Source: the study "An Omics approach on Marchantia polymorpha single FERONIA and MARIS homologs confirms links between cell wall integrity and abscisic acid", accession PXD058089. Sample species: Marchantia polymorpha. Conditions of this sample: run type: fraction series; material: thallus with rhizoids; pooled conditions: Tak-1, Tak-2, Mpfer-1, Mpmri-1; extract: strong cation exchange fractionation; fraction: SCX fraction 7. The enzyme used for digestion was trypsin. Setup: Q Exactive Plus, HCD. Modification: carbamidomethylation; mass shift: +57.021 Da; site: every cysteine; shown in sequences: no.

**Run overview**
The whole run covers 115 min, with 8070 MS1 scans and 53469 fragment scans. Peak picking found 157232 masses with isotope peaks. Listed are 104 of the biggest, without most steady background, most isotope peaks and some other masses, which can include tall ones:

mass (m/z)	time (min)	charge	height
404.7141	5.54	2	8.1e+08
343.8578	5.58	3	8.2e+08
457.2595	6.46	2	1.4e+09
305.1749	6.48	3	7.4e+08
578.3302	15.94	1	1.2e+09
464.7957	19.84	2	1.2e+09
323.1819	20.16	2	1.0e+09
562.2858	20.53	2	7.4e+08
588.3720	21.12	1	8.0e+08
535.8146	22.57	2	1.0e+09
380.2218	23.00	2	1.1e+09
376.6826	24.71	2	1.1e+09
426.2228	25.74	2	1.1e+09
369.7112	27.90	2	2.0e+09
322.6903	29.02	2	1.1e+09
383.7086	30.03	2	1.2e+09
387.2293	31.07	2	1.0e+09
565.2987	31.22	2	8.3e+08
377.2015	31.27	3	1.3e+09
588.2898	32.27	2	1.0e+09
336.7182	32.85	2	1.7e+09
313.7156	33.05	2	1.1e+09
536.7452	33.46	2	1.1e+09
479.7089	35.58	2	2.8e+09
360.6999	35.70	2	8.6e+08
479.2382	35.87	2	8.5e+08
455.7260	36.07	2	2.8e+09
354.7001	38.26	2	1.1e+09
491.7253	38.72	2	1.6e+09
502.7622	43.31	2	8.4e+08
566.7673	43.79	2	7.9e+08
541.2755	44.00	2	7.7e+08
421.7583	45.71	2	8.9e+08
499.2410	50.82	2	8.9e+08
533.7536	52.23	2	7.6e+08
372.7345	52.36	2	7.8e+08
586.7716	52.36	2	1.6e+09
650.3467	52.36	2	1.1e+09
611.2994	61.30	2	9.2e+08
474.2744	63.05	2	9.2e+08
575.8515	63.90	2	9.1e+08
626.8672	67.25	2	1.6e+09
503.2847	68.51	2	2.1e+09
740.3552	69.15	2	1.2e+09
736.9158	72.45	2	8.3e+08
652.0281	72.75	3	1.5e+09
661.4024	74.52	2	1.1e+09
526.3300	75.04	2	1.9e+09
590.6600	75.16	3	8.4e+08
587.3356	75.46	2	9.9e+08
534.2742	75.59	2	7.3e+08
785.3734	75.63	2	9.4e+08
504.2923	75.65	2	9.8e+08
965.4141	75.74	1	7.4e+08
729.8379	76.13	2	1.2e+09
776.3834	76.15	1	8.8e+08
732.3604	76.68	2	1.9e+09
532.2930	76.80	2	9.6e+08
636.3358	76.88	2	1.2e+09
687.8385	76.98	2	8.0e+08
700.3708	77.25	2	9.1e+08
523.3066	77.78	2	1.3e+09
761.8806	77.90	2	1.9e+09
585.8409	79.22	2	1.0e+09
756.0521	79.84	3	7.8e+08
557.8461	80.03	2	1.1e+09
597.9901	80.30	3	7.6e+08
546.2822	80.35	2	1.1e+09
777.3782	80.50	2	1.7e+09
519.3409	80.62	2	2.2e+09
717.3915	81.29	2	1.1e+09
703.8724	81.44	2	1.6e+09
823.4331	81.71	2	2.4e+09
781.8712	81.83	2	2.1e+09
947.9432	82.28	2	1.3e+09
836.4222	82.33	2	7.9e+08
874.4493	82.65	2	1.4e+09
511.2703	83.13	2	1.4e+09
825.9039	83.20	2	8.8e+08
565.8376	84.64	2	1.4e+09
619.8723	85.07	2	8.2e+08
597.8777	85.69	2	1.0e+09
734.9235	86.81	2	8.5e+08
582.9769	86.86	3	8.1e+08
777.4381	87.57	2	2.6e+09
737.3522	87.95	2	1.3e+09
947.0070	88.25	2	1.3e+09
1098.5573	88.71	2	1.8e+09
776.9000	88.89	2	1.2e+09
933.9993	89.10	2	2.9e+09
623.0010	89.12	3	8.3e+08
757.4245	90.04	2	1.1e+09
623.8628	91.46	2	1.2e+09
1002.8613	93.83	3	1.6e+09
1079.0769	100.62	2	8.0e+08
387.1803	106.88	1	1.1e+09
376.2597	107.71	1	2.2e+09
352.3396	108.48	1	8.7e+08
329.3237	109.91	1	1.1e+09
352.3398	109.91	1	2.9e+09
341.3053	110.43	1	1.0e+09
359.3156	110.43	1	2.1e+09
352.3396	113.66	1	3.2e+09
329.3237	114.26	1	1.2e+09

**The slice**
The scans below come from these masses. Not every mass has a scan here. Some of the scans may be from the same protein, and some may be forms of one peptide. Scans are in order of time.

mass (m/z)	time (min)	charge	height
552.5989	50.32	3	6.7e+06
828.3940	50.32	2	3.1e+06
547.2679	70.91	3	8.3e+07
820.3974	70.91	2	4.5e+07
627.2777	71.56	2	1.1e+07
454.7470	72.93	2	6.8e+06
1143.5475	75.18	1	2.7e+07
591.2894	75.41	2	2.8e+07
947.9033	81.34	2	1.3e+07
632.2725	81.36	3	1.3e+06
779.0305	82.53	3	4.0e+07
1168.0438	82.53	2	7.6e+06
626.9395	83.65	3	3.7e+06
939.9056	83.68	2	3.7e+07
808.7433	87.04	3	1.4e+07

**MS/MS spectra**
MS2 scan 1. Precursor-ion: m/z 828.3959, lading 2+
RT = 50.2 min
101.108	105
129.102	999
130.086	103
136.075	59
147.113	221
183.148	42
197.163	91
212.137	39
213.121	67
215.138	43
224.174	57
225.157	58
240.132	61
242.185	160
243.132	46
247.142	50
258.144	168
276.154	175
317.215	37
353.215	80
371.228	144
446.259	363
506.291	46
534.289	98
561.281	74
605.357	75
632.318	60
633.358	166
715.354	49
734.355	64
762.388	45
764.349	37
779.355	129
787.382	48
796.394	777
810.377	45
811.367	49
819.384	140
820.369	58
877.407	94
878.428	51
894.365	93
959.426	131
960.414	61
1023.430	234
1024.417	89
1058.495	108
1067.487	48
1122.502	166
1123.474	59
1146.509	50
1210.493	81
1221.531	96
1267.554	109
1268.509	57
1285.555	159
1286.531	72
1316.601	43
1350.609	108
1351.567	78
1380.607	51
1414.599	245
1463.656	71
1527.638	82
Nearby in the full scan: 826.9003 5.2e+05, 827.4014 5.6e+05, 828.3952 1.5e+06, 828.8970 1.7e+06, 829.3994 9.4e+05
Peaks accounted for: 147.113 y1, 276.154 y2, 446.259 y4, 561.281 y5, 632.318 y6, 779.355 y7, 1023.430 y9, 1122.502 y10, 1285.555 y11, 1414.599 y12, 764.349 y13(2+), 242.185 b2, 371.228 b3, 534.289 b4, 633.358 b5, 762.388 b6, 1267.554 b11, 129.102 y1-H2O, 130.086 y1-NH3, 258.144 y2-H2O, 715.354 y7-CH4SO, 959.426 y9-CH4SO, 1058.495 y10-CH4SO, 1350.609 y12-CH4SO, 224.174 b2-H2O, 225.157 b2-NH3, 353.215 b3-H2O, 101.108 a1, 796.394 precursor-CH4SO(2+), 819.384 precursor-H2O(2+), 215.138 int LE-CO, 243.132 int LE, 136.075 immonium Y
Candidate: KLEYVEDM(ox)ADGIEK (99%)
Protein: Enoyl reductase (ER) domain-containing protein (Mp_1g20080, A0AAF6AS50)

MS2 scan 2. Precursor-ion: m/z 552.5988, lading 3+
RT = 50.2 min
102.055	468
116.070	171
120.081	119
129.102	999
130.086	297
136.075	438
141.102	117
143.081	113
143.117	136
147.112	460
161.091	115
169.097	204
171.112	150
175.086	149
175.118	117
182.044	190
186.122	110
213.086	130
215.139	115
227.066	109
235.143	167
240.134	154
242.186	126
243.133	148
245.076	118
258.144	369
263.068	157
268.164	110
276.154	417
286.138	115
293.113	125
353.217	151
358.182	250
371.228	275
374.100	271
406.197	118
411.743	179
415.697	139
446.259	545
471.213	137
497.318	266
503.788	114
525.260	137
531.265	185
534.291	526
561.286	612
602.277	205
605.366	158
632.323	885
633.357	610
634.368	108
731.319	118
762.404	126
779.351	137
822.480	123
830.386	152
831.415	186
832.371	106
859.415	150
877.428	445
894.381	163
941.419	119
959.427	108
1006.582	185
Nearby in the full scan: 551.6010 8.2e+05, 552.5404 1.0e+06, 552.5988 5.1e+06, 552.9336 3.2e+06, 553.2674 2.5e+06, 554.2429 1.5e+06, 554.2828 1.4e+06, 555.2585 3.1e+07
Same neutral mass as scan 1, in a different charge state and at about the same time. Shared peaks include that scan's b5, b6, y1, y2, y4, y5, y6 and y7.
Peaks accounted for: 147.112 y1, 276.154 y2, 446.259 y4, 561.286 y5, 632.323 y6, 779.351 y7, 894.381 y8, 242.186 b2, 371.228 b3, 534.291 b4, 633.357 b5, 762.404 b6, 877.428 b7, 129.102 y1-H2O, 130.086 y1-NH3, 258.144 y2-H2O, 830.386 y8-CH4SO, 959.427 y9-CH4SO, 353.217 b3-H2O, 859.415 b7-H2O, 605.366 a5, 531.265 precursor-CH4SO(3+), 143.117 int GI-CO, 171.112 int GI, 215.139 int LE-CO, 227.066 int ED-H2O, 243.133 int LE, 245.076 int ED, 263.068 int DM(ox), 286.138 int DGI, 293.113 int EY, 406.197 int LEY, 102.055 immonium E, 136.075 immonium Y
Candidate: KLEYVEDM(ox)ADGIEK (99%)
Protein: Enoyl reductase (ER) domain-containing protein (Mp_1g20080, A0AAF6AS50)

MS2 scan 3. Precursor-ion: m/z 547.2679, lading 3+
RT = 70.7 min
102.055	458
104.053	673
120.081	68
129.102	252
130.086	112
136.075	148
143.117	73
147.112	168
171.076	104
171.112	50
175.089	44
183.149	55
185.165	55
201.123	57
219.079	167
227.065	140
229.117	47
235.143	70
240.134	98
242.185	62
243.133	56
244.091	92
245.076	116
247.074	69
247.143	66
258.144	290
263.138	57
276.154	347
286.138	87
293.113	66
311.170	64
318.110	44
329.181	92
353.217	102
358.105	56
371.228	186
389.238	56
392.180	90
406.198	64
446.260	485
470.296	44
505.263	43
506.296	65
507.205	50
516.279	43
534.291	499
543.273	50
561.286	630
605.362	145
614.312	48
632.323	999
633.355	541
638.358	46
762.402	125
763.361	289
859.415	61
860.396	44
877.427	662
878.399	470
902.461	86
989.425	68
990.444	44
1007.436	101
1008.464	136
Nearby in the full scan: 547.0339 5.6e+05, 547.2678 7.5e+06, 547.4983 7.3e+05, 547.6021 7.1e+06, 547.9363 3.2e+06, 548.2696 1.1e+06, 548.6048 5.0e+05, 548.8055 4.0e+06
Compared with scan 2, the neutral mass is about 15.99 Da lighter. Recurring here: scan 2's b5, b6, b7, y1, y2, y4, y5 and y6. Moved by the same mass: scan 2's y7 to 763.361.
Peaks accounted for: 147.112 y1, 276.154 y2, 389.238 y3, 446.260 y4, 561.286 y5, 632.323 y6, 763.361 y7, 1007.436 y9, 242.185 b2, 371.228 b3, 534.291 b4, 633.355 b5, 762.402 b6, 877.427 b7, 1008.464 b8, 129.102 y1-H2O, 130.086 y1-NH3, 258.144 y2-H2O, 543.273 y5-H2O, 614.312 y6-H2O, 989.425 y9-H2O, 353.217 b3-H2O, 516.279 b4-H2O, 859.415 b7-H2O, 860.396 b7-NH3, 506.296 a4, 605.362 a5, 143.117 int GI-CO, 171.112 int GI, 201.123 int VE-CO, 219.079 int DM-CO, 227.065 int ED-H2O, 229.117 int VE, 235.143 int YV-CO, 243.133 int LE, 244.091 int ADG, 245.076 int ED, 247.074 int DM, 263.138 int YV, 286.138 int DGI, 293.113 int EY, 318.110 int DMA, 392.180 int EYV, 406.198 int LEY, 505.263 int LEYV, 507.205 int YVED, 102.055 immonium E, 104.053 immonium M, 136.075 immonium Y
Candidate: KLEYVEDMADGIEK (99%)
Protein: Enoyl reductase (ER) domain-containing protein (Mp_1g20080, A0AAF6AS50)

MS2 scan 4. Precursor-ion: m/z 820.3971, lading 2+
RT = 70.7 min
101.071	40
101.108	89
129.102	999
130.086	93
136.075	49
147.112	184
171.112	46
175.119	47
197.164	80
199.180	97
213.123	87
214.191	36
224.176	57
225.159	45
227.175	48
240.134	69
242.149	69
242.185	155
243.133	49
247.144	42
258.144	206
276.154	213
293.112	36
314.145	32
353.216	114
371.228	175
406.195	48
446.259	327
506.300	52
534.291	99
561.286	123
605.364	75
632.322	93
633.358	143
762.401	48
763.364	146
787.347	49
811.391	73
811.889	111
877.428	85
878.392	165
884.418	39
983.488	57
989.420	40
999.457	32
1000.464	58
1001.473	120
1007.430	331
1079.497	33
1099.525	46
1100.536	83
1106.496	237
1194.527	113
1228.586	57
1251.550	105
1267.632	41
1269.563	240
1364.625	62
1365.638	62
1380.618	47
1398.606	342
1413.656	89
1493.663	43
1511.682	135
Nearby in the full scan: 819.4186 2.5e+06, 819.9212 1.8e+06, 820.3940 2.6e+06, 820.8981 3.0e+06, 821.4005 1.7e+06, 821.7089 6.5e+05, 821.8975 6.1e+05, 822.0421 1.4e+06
Same neutral mass as scan 3, at another charge and at about the same time. Recurring here: scan 3's b7, y1, y2, y4, y5, y6, y7 and y9.
Peaks accounted for: 147.112 y1, 276.154 y2, 446.259 y4, 561.286 y5, 632.322 y6, 763.364 y7, 878.392 y8, 1007.430 y9, 1106.496 y10, 1269.563 y11, 1398.606 y12, 1511.682 y13, 242.185 b2, 371.228 b3, 534.291 b4, 633.358 b5, 762.401 b6, 877.428 b7, 1079.497 b9, 1194.527 b10, 1251.550 b11, 1364.625 b12, 1493.663 b13, 129.102 y1-H2O, 130.086 y1-NH3, 258.144 y2-H2O, 989.420 y9-H2O, 224.176 b2-H2O, 225.159 b2-NH3, 353.216 b3-H2O, 101.108 a1, 214.191 a2, 605.364 a5, 811.391 precursor-H2O(2+), 811.889 precursor-NH3(2+), 171.112 int GI, 243.133 int LE, 293.112 int EY, 406.195 int LEY, 136.075 immonium Y, 1365.638 b12 isotope
Candidate: KLEYVEDMADGIEK (99%)
Protein: Enoyl reductase (ER) domain-containing protein (Mp_1g20080, A0AAF6AS50)

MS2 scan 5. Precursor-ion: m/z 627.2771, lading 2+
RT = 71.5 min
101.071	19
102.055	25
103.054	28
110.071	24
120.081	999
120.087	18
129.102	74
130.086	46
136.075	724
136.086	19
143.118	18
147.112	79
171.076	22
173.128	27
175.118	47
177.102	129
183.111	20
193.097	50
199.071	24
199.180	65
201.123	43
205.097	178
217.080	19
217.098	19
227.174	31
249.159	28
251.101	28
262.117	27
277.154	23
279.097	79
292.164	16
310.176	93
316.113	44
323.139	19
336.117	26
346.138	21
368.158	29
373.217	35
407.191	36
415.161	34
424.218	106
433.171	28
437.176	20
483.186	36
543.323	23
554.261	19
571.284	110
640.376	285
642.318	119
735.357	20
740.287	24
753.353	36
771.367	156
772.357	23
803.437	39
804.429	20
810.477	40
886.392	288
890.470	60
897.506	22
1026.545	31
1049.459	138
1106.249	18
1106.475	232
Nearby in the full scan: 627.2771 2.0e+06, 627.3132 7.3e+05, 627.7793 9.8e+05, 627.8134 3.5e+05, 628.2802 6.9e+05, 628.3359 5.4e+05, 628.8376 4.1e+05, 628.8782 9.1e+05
Peaks accounted for: 147.112 y1, 310.176 y2, 424.218 y3, 571.284 y4, 642.318 y5, 771.367 y6, 886.392 y7, 1049.459 y8, 1106.475 y9, 205.097 b2, 368.158 b3, 483.186 b4, 129.102 y1-H2O, 130.086 y1-NH3, 292.164 y2-H2O, 407.191 y3-NH3, 554.261 y4-NH3, 753.353 y6-H2O, 177.102 a2, 251.101 int YD-CO, 262.117 int FN, 279.097 int YD, 316.113 int DEA, 336.117 int GYD, 102.055 immonium E, 120.081 immonium F, 136.075 immonium Y
Candidate: FGYDEAFNYK (99%)
Protein: Enoyl reductase (ER) domain-containing protein (Mp_1g20080, A0AAF6AS50)

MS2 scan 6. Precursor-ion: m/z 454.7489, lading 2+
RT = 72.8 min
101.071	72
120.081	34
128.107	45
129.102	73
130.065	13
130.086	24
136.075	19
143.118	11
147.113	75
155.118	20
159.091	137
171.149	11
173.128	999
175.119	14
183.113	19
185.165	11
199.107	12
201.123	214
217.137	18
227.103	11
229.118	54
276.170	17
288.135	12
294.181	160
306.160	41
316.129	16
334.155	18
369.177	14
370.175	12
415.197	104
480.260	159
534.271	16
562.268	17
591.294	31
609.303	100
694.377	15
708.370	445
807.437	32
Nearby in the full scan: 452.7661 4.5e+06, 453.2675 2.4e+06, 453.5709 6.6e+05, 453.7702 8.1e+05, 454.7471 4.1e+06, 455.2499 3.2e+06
Peaks accounted for: 147.113 y1, 294.181 y2, 480.260 y3, 609.303 y4, 708.370 y5, 807.437 y6, 201.123 b2, 129.102 y1-H2O, 130.086 y1-NH3, 276.170 y2-H2O, 591.294 y4-H2O, 183.113 b2-H2O, 173.128 a2, 229.118 int VE, 288.135 int EW-CO, 306.160 int WF-CO, 316.129 int EW, 334.155 int WF, 415.197 int VEW, 562.268 int VEWF, 120.081 immonium F, 159.091 immonium W
Candidate: TVVEWFK (99%)
Protein: Enoyl reductase (ER) domain-containing protein (Mp_1g20080, A0AAF6AS50)

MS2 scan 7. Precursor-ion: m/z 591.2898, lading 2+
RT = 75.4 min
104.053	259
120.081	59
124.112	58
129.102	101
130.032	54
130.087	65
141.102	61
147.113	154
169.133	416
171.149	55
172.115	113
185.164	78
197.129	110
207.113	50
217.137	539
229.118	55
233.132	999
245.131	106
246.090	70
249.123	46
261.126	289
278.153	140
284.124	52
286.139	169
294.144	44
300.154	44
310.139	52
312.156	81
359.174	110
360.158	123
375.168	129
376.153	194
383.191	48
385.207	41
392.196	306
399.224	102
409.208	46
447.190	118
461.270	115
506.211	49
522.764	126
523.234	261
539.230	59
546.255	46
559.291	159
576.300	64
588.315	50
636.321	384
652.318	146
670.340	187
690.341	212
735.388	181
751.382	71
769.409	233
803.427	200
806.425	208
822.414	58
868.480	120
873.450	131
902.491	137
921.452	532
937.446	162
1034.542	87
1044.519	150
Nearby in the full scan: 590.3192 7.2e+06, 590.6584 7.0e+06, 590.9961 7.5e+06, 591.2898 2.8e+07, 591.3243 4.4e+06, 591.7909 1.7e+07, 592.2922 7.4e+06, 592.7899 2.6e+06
Peaks accounted for: 147.113 y1, 278.153 y2, 392.196 y3, 523.234 y4, 636.321 y5, 735.388 y6, 806.425 y7, 921.452 y8, 1034.542 y9, 261.126 b2, 376.153 b3, 447.190 b4, 546.255 b5, 129.102 y1-H2O, 130.087 y1-NH3, 375.168 y3-NH3, 506.211 y4-NH3, 197.129 b2-CH4SO, 312.156 b3-CH4SO, 383.191 b4-CH4SO, 233.132 a2, 559.291 precursor-CH4SO(2+), 217.137 int LM-CO, 229.118 int LD, 245.131 int LM, 246.090 int MN, 286.139 int DAV, 300.154 int LDA, 359.174 int LMN, 399.224 int LDAV, 104.053 immonium M
Candidate: M(ox)LDAVLMNMK (99%)
Protein: Enoyl reductase (ER) domain-containing protein (Mp_1g20080, A0AAF6AS50)
Further peaks fit a co-eluting peptide: KDSPLEVVVINDTGGVK [z=3] - 461.270 y5, 576.300 y6, 670.340 b6, 690.341 y7, 769.409 b7, 803.427 y8, 868.480 b8, 902.491 y9

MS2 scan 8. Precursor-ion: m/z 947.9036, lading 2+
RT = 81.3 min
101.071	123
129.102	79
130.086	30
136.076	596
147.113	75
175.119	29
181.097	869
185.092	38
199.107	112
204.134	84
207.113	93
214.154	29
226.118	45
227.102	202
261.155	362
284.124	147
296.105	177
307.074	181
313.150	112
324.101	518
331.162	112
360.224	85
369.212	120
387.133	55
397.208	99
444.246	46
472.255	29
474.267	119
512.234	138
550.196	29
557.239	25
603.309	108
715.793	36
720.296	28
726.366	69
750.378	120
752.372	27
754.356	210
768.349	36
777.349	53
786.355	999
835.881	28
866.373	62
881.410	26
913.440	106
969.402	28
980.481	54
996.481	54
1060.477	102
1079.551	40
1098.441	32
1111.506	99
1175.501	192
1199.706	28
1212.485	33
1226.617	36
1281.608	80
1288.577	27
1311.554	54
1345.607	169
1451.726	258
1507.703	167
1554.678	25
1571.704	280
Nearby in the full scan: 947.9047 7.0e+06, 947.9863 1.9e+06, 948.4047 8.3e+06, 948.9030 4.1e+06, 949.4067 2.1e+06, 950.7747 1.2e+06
Peaks accounted for: 147.113 y1, 204.134 y2, 261.155 y3, 360.224 y4, 474.267 y5, 603.309 y6, 750.378 y7, 913.440 y8, 1060.477 y9, 1175.501 y10, 1288.577 y11, 1345.607 y12, 1571.704 y14, 786.355 y14(2+), 866.373 y15(2+), 324.101 b2, 550.196 b4, 720.296 b6, 129.102 y1-H2O, 130.086 y1-NH3, 996.481 y9-CH4SO, 1111.506 y10-CH4SO, 1281.608 y12-CH4SO, 1507.703 y14-CH4SO, 1554.678 y14-NH3, 754.356 y14-CH4SO(2+), 777.349 y14-H2O(2+), 296.105 a2, 199.107 int PE-CO, 227.102 int PE, 284.124 int PEG, 387.133 int CPE, 397.208 int PEGI, 512.234 int PEGID, 136.076 immonium Y
Candidate: YCPEGIDM(ox)YFENVGGK (99%)
Protein: Enoyl reductase (ER) domain-containing protein (Mp_1g20080, A0AAF6AS50)

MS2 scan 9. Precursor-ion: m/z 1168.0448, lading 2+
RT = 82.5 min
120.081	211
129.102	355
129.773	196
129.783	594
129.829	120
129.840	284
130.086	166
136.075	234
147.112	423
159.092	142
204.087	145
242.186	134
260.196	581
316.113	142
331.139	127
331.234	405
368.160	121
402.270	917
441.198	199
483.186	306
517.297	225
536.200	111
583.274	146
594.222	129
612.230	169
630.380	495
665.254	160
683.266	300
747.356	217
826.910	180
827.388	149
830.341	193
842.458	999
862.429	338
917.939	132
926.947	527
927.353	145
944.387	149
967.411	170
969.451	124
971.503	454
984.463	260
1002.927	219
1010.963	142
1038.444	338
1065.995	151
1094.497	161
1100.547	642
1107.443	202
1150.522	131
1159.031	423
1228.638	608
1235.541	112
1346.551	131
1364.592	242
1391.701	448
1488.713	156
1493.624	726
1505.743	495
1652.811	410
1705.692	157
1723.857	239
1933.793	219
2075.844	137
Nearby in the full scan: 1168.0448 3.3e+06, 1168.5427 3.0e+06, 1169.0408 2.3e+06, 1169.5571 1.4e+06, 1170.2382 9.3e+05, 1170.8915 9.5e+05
Against scan 5, the neutral mass is about 1081.54 Da heavier. Recurring here: scan 5's b3, b4 and y1. Moved by the same mass: that scan's y2 to 1391.701 (y12 here), y3 to 1505.743 (y13 here), y4 to 1652.811 (y14 here), y5 to 1723.857 (y15 here).
Peaks accounted for: 147.112 y1, 260.196 y2, 331.234 y3, 402.270 y4, 517.297 y5, 630.380 y6, 842.458 y8, 971.503 y9, 1100.547 y10, 1228.638 y11, 1391.701 y12, 1505.743 y13, 1652.811 y14, 826.910 y14(2+), 1723.857 y15, 862.429 y15(2+), 926.947 y16(2+), 984.463 y17(2+), 1065.995 y18(2+), 1094.497 y19(2+), 368.160 b3, 483.186 b4, 612.230 b5, 683.266 b6, 830.341 b7, 1107.443 b9, 1235.541 b10, 1493.624 b12, 1705.692 b14, 1933.793 b16, 967.411 b16(2+), 1002.927 b17(2+), 1038.444 b18(2+), 129.102 y1-H2O, 130.086 y1-NH3, 242.186 y2-H2O, 1488.713 y13-NH3, 917.939 y16-H2O(2+), 594.222 b5-H2O, 665.254 b6-H2O, 927.353 b8-NH3, 1159.031 precursor-H2O(2+), 316.113 int DEA, 441.198 int PDLD, 583.274 int PDLDAA, 120.081 immonium F, 136.075 immonium Y
Candidate: FGYDEAFNYKEEPDLDAALK (99%)
Protein: Enoyl reductase (ER) domain-containing protein (Mp_1g20080, A0AAF6AS50)

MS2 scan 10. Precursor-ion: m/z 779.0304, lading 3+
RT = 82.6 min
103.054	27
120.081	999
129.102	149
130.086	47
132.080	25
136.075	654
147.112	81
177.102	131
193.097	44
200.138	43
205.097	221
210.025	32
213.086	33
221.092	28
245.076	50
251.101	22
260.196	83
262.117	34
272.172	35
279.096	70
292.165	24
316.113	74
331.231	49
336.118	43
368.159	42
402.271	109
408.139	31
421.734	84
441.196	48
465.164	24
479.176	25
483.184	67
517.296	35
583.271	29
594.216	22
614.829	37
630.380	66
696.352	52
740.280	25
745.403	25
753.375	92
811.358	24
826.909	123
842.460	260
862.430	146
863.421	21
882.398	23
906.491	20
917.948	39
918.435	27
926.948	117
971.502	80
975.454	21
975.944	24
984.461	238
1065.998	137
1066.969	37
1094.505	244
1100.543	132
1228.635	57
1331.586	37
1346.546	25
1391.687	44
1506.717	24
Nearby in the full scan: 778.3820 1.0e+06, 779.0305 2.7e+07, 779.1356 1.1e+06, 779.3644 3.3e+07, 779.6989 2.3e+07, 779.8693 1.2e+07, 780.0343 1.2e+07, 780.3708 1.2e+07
Same neutral mass as scan 9, in a different charge state and at about the same time. Recurring here: that scan's y11, y12, y14(2+), y15(2+), y16(2+), y17(2+), y18(2+) and y19(2+).
Peaks accounted for: 147.112 y1, 260.196 y2, 331.231 y3, 402.271 y4, 517.296 y5, 630.380 y6, 745.403 y7, 842.460 y8, 421.734 y8(2+), 971.502 y9, 1100.543 y10, 1228.635 y11, 614.829 y11(2+), 1391.687 y12, 696.352 y12(2+), 753.375 y13(2+), 826.909 y14(2+), 862.430 y15(2+), 926.948 y16(2+), 984.461 y17(2+), 1065.998 y18(2+), 1094.505 y19(2+), 205.097 b2, 368.159 b3, 483.184 b4, 129.102 y1-H2O, 130.086 y1-NH3, 917.948 y16-H2O(2+), 918.435 y16-NH3(2+), 975.454 y17-H2O(2+), 975.944 y17-NH3(2+), 594.216 b5-H2O, 177.102 a2, 193.097 int GY-CO, 213.086 int PD, 221.092 int GY, 245.076 int DE, 251.101 int YD-CO, 262.117 int FN, 279.096 int YD, 292.165 int YK, 316.113 int DEA, 336.118 int GYD, 408.139 int YDE, 441.196 int PDLD, 479.176 int YDEA, 583.271 int PDLDAA, 120.081 immonium F, 136.075 immonium Y
Candidate: FGYDEAFNYKEEPDLDAALK (99%)
Protein: Enoyl reductase (ER) domain-containing protein (Mp_1g20080, A0AAF6AS50)

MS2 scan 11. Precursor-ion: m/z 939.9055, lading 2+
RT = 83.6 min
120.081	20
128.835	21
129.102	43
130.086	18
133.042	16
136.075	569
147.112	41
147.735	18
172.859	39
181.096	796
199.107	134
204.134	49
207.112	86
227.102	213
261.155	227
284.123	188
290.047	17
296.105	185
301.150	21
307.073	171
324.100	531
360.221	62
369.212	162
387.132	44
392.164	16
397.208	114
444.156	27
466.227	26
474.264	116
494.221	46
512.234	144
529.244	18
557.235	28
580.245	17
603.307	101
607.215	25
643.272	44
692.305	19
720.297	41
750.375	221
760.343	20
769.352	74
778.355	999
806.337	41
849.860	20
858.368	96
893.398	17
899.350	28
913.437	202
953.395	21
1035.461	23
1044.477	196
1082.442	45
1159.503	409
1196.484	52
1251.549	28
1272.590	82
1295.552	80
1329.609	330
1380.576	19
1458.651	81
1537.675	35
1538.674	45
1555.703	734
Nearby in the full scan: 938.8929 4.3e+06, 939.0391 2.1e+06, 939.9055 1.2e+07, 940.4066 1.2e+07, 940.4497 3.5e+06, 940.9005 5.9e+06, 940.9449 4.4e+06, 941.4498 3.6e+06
Against scan 8, this peptide measures about 16.00 Da lighter. The peaks in common include scan 8's y1, y2, y3, y4, y5, y6, y7 and y8. Shifted by that mass: that scan's y9 to 1044.477, y10 to 1159.503, y11 to 1272.590, y12 to 1329.609, y14 to 1555.703.
Peaks accounted for: 147.112 y1, 204.134 y2, 261.155 y3, 360.221 y4, 474.264 y5, 603.307 y6, 750.375 y7, 913.437 y8, 1044.477 y9, 1159.503 y10, 1272.590 y11, 1329.609 y12, 1458.651 y13, 1555.703 y14, 778.355 y14(2+), 858.368 y15(2+), 324.100 b2, 607.215 b5, 720.297 b6, 129.102 y1-H2O, 130.086 y1-NH3, 1538.674 y14-NH3, 769.352 y14-H2O(2+), 849.860 y15-NH3(2+), 296.105 a2, 692.305 a6, 199.107 int PE-CO, 227.102 int PE, 284.123 int PEG, 387.132 int CPE, 397.208 int PEGI, 444.156 int CPEG, 512.234 int PEGID, 643.272 int PEGIDM, 120.081 immonium F, 133.042 immonium C(cam), 136.075 immonium Y
Candidate: YCPEGIDMYFENVGGK (99%)
Protein: Enoyl reductase (ER) domain-containing protein (Mp_1g20080, A0AAF6AS50)

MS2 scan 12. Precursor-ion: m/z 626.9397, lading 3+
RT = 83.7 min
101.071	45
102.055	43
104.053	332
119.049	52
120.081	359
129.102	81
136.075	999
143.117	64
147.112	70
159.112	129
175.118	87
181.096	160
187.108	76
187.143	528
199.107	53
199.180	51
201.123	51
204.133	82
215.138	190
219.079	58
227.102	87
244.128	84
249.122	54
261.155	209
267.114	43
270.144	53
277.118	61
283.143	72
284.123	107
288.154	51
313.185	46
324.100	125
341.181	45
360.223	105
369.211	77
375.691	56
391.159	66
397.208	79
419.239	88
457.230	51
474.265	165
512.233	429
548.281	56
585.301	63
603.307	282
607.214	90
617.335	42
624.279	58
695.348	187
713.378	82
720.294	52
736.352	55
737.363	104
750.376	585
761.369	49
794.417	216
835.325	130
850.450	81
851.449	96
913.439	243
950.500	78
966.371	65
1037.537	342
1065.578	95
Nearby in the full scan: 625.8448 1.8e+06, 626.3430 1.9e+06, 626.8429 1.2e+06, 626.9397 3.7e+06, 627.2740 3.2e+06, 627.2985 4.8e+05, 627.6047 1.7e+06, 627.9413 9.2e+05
The same neutral mass as scan 11, at another charge and at about the same time. Shared peaks include scan 11's y1, y2, y3, y4, y5, y6, y7 and y8.
Peaks accounted for: 147.112 y1, 204.133 y2, 261.155 y3, 360.223 y4, 474.265 y5, 603.307 y6, 750.376 y7, 375.691 y7(2+), 913.439 y8, 324.100 b2, 607.214 b5, 720.294 b6, 835.325 b7, 966.371 b8, 129.102 y1-H2O, 187.108 y2-NH3, 244.128 y3-NH3, 585.301 y6-H2O, 199.107 int PE-CO, 227.102 int PE, 249.122 int FE-CO, 277.118 int FE, 284.123 int PEG, 391.159 int FEN, 397.208 int PEGI, 512.233 int PEGID, 102.055 immonium E, 104.053 immonium M, 120.081 immonium F, 136.075 immonium Y
Candidate: YCPEGIDMYFENVGGK (99%)
Protein: Enoyl reductase (ER) domain-containing protein (Mp_1g20080, A0AAF6AS50)
Further peaks fit a co-eluting peptide: TLSGVVFEPFR [z=2] - 175.118 y1, 215.138 b2, 419.239 y3, 548.281 y4, 695.348 y5, 794.417 y6, 950.500 y8, 1037.537 y9

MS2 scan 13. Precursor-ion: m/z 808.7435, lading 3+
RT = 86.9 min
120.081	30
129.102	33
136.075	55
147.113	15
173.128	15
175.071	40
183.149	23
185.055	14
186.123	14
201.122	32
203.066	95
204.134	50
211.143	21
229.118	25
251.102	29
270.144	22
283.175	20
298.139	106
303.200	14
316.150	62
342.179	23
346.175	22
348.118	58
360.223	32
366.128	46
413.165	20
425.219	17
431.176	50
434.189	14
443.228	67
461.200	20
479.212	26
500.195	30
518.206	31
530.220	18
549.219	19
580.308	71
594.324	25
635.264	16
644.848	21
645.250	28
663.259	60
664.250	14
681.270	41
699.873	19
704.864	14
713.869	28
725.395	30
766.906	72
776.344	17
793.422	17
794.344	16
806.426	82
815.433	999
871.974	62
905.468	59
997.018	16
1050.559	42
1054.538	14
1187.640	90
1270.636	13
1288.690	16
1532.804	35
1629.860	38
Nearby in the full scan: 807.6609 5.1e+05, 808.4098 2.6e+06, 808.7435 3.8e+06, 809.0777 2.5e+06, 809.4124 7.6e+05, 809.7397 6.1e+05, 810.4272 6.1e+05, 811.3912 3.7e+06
Peaks accounted for: 147.113 y1, 204.134 y2, 303.200 y3, 360.223 y4, 580.308 y6, 905.468 y9, 1187.640 y12, 594.324 y12(2+), 1288.690 y13, 644.848 y13(2+), 1532.804 y15, 766.906 y15(2+), 1629.860 y16, 815.433 y16(2+), 871.974 y17(2+), 997.018 y19(2+), 1054.538 y20(2+), 203.066 b2, 316.150 b3, 431.176 b4, 518.206 b5, 681.270 b6, 129.102 y1-H2O, 186.123 y2-H2O, 806.426 y16-H2O(2+), 185.055 b2-H2O, 298.139 b3-H2O, 413.165 b4-H2O, 500.195 b5-H2O, 663.259 b6-H2O, 776.344 b7-H2O, 175.071 a2, 173.128 int SL-CO, 183.149 int IP-CO, 201.122 int SL, 211.143 int IP, 229.118 int LD, 251.102 int SY, 283.175 int PGK, 342.179 int PPF, 346.175 int PFT, 348.118 int DSY-H2O, 366.128 int DSY, 443.228 int PPFT, 479.212 int LDSY, 120.081 immonium F, 136.075 immonium Y
Candidate: DSLDSYIPPFTPGKPLDGYGVGK via the M+1 peak (99%)
Protein: Enoyl reductase (ER) domain-containing protein (Mp_1g20080, A0AAF6AS50)

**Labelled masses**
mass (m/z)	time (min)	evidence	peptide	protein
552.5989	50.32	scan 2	KLEYVEDM(ox)ADGIEK	Enoyl reductase (ER) domain-containing protein (A0AAF6AS50)
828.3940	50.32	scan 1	KLEYVEDM(ox)ADGIEK	Enoyl reductase (ER) domain-containing protein (A0AAF6AS50)
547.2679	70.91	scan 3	KLEYVEDMADGIEK	Enoyl reductase (ER) domain-containing protein (A0AAF6AS50)
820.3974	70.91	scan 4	KLEYVEDMADGIEK	Enoyl reductase (ER) domain-containing protein (A0AAF6AS50)
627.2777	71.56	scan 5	FGYDEAFNYK	Enoyl reductase (ER) domain-containing protein (A0AAF6AS50)
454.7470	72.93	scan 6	TVVEWFK	Enoyl reductase (ER) domain-containing protein (A0AAF6AS50)
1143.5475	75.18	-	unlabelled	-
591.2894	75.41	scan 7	M(ox)LDAVLMNMK	Enoyl reductase (ER) domain-containing protein (A0AAF6AS50)
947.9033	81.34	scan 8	YCPEGIDM(ox)YFENVGGK	Enoyl reductase (ER) domain-containing protein (A0AAF6AS50)
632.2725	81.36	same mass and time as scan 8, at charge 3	YCPEGIDM(ox)YFENVGGK	Enoyl reductase (ER) domain-containing protein (A0AAF6AS50)
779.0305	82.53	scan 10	FGYDEAFNYKEEPDLDAALK	Enoyl reductase (ER) domain-containing protein (A0AAF6AS50)
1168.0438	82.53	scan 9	FGYDEAFNYKEEPDLDAALK	Enoyl reductase (ER) domain-containing protein (A0AAF6AS50)
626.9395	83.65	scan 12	YCPEGIDMYFENVGGK	Enoyl reductase (ER) domain-containing protein (A0AAF6AS50)
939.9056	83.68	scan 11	YCPEGIDMYFENVGGK	Enoyl reductase (ER) domain-containing protein (A0AAF6AS50)
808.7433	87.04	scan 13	DSLDSYIPPFTPGKPLDGYGVGK via the M+1 peak	Enoyl reductase (ER) domain-containing protein (A0AAF6AS50)

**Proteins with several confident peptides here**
- Scans 1, 2, 3, 4, 5, 6, 7, 8, 9, 10, 11, 12 and 13: 7 peptides of Enoyl reductase (ER) domain-containing protein (Mp_1g20080, A0AAF6AS50). These scans cover residues 123-145, 256-275, 277-302, 355-361 and 364-377 of its 401 residues.